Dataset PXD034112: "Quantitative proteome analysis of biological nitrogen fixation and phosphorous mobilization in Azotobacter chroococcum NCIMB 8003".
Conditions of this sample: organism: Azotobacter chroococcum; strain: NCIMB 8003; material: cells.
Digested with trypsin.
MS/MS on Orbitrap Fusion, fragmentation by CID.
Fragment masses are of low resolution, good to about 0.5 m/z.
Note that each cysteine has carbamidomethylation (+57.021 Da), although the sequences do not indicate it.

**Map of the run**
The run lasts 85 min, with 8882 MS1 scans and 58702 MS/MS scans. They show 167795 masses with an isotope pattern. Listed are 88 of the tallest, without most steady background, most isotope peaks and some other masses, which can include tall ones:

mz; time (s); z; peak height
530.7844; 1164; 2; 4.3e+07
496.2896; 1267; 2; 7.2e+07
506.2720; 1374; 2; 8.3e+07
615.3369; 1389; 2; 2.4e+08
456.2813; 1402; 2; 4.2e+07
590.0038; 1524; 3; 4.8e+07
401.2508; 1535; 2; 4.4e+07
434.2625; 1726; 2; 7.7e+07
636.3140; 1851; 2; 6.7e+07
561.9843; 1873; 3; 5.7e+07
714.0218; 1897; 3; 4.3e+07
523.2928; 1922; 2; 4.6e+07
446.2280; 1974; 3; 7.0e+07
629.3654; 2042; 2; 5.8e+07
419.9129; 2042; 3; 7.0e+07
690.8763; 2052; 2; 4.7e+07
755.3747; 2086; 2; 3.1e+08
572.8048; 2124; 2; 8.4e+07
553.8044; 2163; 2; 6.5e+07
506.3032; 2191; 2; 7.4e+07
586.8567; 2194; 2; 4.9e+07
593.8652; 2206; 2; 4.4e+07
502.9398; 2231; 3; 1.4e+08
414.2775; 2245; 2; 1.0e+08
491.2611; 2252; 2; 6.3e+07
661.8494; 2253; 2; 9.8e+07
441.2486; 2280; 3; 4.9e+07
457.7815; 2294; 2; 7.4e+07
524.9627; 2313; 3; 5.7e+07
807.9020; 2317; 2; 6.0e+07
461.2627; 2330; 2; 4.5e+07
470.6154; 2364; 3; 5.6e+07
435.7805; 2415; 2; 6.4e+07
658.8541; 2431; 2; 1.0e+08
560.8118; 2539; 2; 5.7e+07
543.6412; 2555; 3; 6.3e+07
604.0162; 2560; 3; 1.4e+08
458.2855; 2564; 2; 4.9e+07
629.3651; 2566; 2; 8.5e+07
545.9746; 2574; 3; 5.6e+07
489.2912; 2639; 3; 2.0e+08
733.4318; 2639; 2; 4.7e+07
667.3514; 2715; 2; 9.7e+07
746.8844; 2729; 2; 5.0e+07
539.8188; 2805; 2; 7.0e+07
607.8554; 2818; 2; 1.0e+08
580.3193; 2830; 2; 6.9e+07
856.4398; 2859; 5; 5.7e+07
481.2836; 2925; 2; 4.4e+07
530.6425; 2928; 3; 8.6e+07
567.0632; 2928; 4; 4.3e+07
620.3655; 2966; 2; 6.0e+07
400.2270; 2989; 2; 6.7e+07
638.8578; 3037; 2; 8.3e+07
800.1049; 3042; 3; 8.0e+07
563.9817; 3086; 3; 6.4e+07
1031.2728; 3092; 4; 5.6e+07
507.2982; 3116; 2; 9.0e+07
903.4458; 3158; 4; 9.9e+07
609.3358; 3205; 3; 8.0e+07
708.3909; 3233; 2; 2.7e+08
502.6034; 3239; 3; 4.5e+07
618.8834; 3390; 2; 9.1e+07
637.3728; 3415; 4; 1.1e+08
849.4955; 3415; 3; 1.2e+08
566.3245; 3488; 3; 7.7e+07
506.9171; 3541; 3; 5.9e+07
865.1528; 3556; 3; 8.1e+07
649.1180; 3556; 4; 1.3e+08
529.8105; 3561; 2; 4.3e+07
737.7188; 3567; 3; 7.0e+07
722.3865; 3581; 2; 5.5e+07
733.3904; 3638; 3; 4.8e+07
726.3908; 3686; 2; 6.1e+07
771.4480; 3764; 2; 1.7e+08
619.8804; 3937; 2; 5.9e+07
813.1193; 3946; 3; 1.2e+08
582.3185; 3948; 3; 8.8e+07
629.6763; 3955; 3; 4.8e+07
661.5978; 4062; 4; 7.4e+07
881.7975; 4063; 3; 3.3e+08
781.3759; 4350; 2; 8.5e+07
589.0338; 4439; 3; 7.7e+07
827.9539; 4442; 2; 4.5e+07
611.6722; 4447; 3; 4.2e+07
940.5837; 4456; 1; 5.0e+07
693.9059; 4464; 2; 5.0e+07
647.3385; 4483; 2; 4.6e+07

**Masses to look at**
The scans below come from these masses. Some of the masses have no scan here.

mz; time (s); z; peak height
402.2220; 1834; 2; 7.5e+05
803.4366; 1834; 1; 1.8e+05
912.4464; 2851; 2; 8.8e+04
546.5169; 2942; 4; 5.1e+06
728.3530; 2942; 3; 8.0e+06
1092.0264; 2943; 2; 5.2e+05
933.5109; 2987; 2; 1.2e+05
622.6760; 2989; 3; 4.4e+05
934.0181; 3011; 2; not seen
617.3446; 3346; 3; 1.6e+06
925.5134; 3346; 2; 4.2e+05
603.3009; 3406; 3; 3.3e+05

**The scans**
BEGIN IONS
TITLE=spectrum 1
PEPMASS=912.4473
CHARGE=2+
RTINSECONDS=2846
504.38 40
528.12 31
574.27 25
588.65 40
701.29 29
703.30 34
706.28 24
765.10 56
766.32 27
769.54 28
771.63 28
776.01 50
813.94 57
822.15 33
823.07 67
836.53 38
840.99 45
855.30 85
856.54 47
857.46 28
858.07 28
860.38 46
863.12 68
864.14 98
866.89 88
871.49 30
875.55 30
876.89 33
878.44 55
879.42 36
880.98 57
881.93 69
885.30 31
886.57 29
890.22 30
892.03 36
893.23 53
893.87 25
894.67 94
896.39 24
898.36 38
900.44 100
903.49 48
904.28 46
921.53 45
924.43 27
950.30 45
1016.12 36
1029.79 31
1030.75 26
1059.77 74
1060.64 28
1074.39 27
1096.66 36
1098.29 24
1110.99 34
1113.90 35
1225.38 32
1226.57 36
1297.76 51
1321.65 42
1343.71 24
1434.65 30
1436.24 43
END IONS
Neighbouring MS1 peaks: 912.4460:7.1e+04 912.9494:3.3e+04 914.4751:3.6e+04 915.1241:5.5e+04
Candidates:
1) VPETTAEFAINM(ox)SNQR	0.99
Marked peaks: 504.38 y4, 528.12 b5, 765.10 y6, 863.12 y15++, 875.55 b8, 878.44 y7, 879.42 y7 isotope, 903.49 prec-H2O++, 1096.66 y9, 1225.38 y10

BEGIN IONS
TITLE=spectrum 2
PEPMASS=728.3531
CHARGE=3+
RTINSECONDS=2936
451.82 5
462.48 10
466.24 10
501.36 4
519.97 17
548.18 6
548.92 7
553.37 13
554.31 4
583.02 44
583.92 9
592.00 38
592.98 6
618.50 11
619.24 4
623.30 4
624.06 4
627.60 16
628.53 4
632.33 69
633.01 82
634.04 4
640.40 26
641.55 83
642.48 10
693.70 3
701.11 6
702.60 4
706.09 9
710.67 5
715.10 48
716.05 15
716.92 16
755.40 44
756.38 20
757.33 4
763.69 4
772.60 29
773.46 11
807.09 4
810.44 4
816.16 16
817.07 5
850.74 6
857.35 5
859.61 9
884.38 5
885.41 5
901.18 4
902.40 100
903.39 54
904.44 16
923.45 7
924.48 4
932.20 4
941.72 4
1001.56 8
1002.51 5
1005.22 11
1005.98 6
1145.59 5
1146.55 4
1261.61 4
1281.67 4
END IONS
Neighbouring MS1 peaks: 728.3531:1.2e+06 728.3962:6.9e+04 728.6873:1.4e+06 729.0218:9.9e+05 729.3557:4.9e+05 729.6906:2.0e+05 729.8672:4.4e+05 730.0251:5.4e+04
Candidates:
1) THYHGTLIDGSVFDSSYQR	0.99
Marked peaks: 451.82 y7++, 462.48 b8++, 466.24 y3, 501.36 y8++, 519.97 b9++, 553.37 y4, 554.31 y4 isotope, 583.02 b11-H2O++, 592.00 b11++, 623.30 y5-NH3, 632.33 b12-H2O++, 640.40 y5, 641.55 b12++, 706.09 b13-H2O++, 715.10 b13++, 755.40 y6, 756.38 y6 isotope, 772.60 b14++, 810.44 b7, 816.16 b15++, 859.61 b16++, 884.38 y7-H2O, 902.40 y7, 903.39 y7 isotope, 923.45 b8, 924.48 b8 isotope, 1001.56 y8, 1002.51 y8 isotope, 1005.22 b18++, 1145.59 y10, 1146.55 y10 isotope, 1281.67 b12

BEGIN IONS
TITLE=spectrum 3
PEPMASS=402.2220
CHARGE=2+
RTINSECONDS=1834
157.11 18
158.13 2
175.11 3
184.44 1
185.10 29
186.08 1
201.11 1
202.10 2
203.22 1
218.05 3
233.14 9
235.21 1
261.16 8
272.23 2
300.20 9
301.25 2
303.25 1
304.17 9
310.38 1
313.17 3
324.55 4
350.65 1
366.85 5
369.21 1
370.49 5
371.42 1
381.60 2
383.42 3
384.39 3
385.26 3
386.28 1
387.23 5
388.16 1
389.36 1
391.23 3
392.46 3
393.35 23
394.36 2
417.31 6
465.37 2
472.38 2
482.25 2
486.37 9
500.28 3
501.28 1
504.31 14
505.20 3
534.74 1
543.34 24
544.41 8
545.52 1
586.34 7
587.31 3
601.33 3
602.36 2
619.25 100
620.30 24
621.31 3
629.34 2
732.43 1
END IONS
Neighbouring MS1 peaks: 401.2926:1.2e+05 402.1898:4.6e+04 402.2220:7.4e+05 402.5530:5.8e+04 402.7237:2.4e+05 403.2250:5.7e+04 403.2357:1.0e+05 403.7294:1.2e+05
Candidates:
1) ALDSIER	0.90
Marked peaks: 157.11 a2 or y1-H2O, 175.11 y1, 185.10 b2, 272.23 a3, 300.20 b3, 304.17 y2, 366.85 y6++, 387.23 b4, 388.16 b4 isotope, 393.35 prec-H2O++, 417.31 y3, 482.25 b5-H2O, 486.37 y4-H2O, 500.28 b5, 501.28 b5 isotope, 504.31 y4, 505.20 y4 isotope, 619.25 y5, 620.30 y5 isotope

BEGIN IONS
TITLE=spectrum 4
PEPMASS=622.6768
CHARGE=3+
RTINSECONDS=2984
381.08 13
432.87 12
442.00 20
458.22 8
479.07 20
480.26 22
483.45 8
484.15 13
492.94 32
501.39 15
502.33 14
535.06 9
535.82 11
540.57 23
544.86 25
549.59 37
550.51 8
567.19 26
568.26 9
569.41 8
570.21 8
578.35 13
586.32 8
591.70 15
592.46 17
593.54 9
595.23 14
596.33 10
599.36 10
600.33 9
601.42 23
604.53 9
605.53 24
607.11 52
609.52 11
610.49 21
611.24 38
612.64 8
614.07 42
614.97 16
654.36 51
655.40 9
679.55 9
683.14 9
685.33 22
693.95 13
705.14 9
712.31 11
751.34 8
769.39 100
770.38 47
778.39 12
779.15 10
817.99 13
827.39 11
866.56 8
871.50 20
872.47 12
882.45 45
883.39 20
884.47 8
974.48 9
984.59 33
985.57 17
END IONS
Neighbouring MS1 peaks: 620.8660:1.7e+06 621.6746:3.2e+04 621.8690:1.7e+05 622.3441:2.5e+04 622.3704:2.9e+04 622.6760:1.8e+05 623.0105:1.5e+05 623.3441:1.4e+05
Candidates:
1) AKTTVLAGEIIDSSVM(ox)SK	0.99
Marked peaks: 480.26 y4, 492.94 b10++, 501.39 b5, 549.59 b11++, 567.19 y5, 568.26 y5 isotope, 607.11 b12++, 654.36 y6, 655.40 y6 isotope, 693.95 b14++, 751.34 y7-H2O, 769.39 y7, 770.38 y7 isotope, 871.50 b9, 872.47 b9 isotope, 882.45 y8, 883.39 y8 isotope, 984.59 b10, 985.57 b10 isotope

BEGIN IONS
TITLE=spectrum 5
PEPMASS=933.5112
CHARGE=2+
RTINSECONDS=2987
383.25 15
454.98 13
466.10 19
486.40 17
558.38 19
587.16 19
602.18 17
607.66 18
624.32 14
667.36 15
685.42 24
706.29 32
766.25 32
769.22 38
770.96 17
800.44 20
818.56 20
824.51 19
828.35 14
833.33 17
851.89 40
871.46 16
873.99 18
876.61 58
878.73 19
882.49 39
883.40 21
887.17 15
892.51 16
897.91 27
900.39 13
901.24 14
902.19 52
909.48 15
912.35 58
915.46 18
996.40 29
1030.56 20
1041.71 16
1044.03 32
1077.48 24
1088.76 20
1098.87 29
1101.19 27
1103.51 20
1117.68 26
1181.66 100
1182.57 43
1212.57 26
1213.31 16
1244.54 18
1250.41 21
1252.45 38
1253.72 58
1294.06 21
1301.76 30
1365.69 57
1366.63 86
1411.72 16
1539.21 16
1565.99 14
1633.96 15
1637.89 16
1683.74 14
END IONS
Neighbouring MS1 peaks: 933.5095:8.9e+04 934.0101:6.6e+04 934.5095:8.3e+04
The same neutral mass as scan 4, in a different charge state and at about the same time. Shared peaks include that scan's b9, y7 and y8.
Candidates:
1) AKTTVLAGEIIDSSVM(ox)SK	0.99
Marked peaks: 667.36 b7-H2O, 685.42 b7, 769.22 y7, 871.46 b9, 882.49 y8, 883.40 y8 isotope, 897.91 y17++, 1181.66 y11, 1182.57 y11 isotope, 1212.57 b12, 1252.45 y12, 1365.69 y13, 1565.99 y15

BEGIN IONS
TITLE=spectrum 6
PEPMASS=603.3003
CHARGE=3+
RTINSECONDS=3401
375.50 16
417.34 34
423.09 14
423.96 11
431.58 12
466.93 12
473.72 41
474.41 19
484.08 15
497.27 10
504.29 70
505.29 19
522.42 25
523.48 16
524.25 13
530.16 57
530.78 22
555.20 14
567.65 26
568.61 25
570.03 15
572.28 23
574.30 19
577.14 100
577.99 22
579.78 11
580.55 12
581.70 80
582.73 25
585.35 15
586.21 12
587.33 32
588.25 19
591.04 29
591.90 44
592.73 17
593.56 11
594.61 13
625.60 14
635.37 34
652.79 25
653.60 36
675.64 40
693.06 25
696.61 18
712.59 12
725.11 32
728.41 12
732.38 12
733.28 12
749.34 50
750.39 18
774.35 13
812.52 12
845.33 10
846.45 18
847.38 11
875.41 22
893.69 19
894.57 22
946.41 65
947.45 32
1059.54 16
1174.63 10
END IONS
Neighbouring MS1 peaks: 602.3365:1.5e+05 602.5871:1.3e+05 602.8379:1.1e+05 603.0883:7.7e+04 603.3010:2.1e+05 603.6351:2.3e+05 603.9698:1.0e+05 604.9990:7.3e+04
Compared with scan 1, the neutral mass is about 16.00 Da lighter. The peaks in common include that scan's b8 and y4. Moved by the same mass: that scan's y6 to 749.34.
Candidates:
1) VPETTAEFAINMSNQR	0.90
Marked peaks: 417.34 y3, 473.72 b9++, 504.29 y4, 505.29 y4 isotope, 530.16 b10++, 587.33 b11++, 635.37 y5, 652.79 b12++, 696.61 b13++, 728.41 b7, 749.34 y6, 750.39 y6 isotope, 875.41 b8, 946.41 b9, 947.45 b9 isotope, 1059.54 b10

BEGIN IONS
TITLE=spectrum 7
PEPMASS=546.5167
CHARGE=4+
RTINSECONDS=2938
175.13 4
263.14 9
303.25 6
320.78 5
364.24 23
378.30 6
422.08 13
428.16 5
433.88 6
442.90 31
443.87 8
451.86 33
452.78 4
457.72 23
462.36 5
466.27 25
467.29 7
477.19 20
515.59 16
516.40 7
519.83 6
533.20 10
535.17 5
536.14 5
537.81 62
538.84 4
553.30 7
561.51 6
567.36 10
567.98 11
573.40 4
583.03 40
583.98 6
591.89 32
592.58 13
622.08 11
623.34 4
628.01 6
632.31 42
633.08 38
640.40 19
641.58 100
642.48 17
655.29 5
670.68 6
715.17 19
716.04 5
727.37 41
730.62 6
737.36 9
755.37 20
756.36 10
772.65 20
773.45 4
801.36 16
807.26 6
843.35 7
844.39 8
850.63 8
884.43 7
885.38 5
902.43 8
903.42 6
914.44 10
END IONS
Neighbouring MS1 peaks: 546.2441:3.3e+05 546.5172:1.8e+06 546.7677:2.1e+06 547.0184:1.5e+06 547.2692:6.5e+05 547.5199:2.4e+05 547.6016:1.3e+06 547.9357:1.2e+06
Same neutral mass as scan 2, in a different charge state and at about the same time. Recurring here: that scan's b13++, b14++, y3, y4, y5, y6, y7 and y7++.
Candidates:
1) THYHGTLIDGSVFDSSYQR	0.99
Marked peaks: 175.13 y1, 303.25 y2, 320.78 y5++, 378.30 y6++, 451.86 y7++, 462.36 b8++, 466.27 y3, 467.29 y3 isotope, 477.19 b13+++, 515.59 b14+++, 519.83 b9++, 553.30 y4, 583.03 b11-H2O++, 591.89 b11++, 623.34 y5-NH3, 632.31 b12-H2O++, 640.40 y5, 641.58 b12++, 715.17 b13++, 737.36 y6-H2O, 755.37 y6, 756.36 y6 isotope, 772.65 b14++, 850.63 b16-H2O++, 884.43 y7-H2O, 902.43 y7, 903.42 y7 isotope

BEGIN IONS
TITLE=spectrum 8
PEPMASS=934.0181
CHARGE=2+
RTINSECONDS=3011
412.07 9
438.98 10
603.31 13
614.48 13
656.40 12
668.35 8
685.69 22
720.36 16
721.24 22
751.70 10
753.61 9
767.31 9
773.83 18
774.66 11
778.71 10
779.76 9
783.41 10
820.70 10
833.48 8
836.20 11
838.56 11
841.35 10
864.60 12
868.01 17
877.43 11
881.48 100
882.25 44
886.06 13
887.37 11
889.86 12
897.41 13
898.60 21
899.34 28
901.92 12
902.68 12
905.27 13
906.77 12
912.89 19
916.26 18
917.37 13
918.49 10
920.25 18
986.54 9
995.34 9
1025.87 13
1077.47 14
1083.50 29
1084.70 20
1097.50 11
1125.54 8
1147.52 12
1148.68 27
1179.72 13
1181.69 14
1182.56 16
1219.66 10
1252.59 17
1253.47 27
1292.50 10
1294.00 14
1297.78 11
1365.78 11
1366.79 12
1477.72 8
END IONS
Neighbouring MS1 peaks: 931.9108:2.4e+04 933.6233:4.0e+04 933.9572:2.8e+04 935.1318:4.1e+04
Candidates:
1) AKTTVLAGEIIDSSVM(ox)SK picked at isotope +1	0.65
Marked peaks: 614.48 b6, 668.35 b7-NH3, 685.69 b7, 1181.69 y11, 1252.59 y12, 1365.78 y13

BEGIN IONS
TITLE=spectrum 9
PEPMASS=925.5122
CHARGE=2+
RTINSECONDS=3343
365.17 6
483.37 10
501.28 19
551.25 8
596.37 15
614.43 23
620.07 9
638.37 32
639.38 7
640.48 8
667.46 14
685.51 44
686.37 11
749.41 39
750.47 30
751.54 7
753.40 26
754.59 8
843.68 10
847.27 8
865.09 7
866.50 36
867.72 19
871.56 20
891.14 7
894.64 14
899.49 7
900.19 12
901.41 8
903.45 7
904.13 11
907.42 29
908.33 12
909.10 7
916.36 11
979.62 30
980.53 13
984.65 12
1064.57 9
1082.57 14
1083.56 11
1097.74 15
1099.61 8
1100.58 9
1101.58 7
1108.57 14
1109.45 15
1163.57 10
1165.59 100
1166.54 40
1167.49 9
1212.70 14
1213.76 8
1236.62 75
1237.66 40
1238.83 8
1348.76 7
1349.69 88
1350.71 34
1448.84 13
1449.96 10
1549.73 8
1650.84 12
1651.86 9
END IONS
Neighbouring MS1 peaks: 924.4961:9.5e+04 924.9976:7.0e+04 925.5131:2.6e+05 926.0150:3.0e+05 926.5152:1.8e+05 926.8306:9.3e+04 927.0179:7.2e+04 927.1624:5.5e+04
Against scan 5, this peptide measures about 16.00 Da lighter. Shared peaks include scan 5's b7, b9 and b12. Shifted by that mass: scan 5's y7 to 753.40, y8 to 866.50, y11 to 1165.59, y12 to 1236.62, y13 to 1349.69.
Candidates:
1) AKTTVLAGEIIDSSVMSK	0.99
Marked peaks: 365.17 y3, 483.37 b5-H2O, 501.28 b5, 551.25 y5, 596.37 b6-H2O, 614.43 b6, 638.37 y6, 639.38 y6 isotope, 667.46 b7-H2O, 685.51 b7, 686.37 b7 isotope, 753.40 y7, 754.59 y7 isotope, 866.50 y8, 871.56 b9, 916.36 prec-H2O++, 979.62 y9, 980.53 y9 isotope, 984.65 b10, 1097.74 b11, 1108.57 y10, 1165.59 y11, 1166.54 y11 isotope, 1212.70 b12, 1213.76 b12 isotope, 1236.62 y12, 1237.66 y12 isotope, 1349.69 y13, 1350.71 y13 isotope, 1448.84 y14, 1449.96 y14 isotope, 1549.73 y15, 1650.84 y16, 1651.86 y16 isotope

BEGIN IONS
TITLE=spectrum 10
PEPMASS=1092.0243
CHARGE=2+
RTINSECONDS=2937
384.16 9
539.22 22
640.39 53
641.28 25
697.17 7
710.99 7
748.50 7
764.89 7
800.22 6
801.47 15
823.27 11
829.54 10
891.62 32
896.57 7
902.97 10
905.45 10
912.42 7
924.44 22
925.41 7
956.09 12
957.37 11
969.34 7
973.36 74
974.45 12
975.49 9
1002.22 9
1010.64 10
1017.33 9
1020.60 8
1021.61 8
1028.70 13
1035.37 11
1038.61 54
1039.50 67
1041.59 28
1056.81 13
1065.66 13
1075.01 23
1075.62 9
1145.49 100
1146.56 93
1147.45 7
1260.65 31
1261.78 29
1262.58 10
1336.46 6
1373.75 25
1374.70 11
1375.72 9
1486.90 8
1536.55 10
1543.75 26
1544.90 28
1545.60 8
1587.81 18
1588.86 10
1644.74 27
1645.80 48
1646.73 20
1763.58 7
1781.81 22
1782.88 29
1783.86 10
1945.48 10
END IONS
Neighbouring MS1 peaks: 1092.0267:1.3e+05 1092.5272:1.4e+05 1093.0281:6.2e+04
Candidates:
1) THYHGTLIDGSVFDSSYQR	0.99
Marked peaks: 384.16 b3-H2O, 539.22 b4, 640.39 y5, 641.28 y5 isotope, 697.17 b6, 823.27 y15++, 891.62 y16++, 905.45 b8-H2O, 973.36 y17++, 1010.64 a9, 1020.60 b9-H2O, 1038.61 b9, 1041.59 y18++, 1145.49 y10, 1260.65 y11, 1261.78 y11 isotope, 1373.75 y12, 1374.70 y12 isotope, 1486.90 y13, 1543.75 b14, 1544.90 b14 isotope, 1587.81 y14, 1588.86 y14 isotope, 1644.74 y15, 1781.81 y16, 1782.88 y16 isotope

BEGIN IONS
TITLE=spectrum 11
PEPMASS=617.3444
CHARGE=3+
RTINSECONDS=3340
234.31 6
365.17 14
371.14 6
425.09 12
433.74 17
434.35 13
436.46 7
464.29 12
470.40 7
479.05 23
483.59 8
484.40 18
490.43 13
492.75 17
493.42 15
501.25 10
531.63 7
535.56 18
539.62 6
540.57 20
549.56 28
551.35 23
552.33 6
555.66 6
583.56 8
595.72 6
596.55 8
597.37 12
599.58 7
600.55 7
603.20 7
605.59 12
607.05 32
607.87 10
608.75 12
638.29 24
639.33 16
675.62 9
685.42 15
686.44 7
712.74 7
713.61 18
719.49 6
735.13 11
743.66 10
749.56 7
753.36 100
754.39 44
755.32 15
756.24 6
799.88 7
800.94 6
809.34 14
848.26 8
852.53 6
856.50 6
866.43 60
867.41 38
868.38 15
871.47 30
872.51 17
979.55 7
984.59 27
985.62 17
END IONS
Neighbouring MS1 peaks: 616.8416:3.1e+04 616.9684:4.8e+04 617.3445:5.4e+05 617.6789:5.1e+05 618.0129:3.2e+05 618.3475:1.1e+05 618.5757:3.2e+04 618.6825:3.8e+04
The same neutral mass as scan 9, in a different charge state and at about the same time. The peaks in common include that scan's b9, b10, y3, y5, y6, y7, y8 and y9.
Candidates:
1) AKTTVLAGEIIDSSVMSK	0.99
Marked peaks: 365.17 y3, 433.74 y8++, 436.46 b9++, 464.29 y4, 490.43 y9++, 492.75 b10++, 501.25 b5, 540.57 b11-H2O++, 549.56 b11++, 551.35 y5, 552.33 y5 isotope, 583.56 y11++, 597.37 b6-NH3, 607.05 b12++, 638.29 y6, 675.62 y13++, 685.42 b7, 686.44 b7 isotope, 743.66 b15++, 753.36 y7, 754.39 y7 isotope, 799.88 b16-H2O++, 852.53 b17++, 866.43 y8, 867.41 y8 isotope, 871.47 b9, 872.51 b9 isotope, 979.55 y9, 984.59 b10, 985.62 b10 isotope

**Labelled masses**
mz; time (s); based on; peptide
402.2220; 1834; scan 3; ALDSIER
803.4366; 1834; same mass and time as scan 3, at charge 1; ALDSIER
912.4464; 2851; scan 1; VPETTAEFAINM(ox)SNQR
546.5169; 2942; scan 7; THYHGTLIDGSVFDSSYQR
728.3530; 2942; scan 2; THYHGTLIDGSVFDSSYQR
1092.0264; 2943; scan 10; THYHGTLIDGSVFDSSYQR
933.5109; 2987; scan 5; AKTTVLAGEIIDSSVM(ox)SK
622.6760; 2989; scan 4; AKTTVLAGEIIDSSVM(ox)SK
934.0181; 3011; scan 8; AKTTVLAGEIIDSSVM(ox)SK picked at isotope +1 (uncertain)
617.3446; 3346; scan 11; AKTTVLAGEIIDSSVMSK
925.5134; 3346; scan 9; AKTTVLAGEIIDSSVMSK
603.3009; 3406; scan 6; VPETTAEFAINMSNQR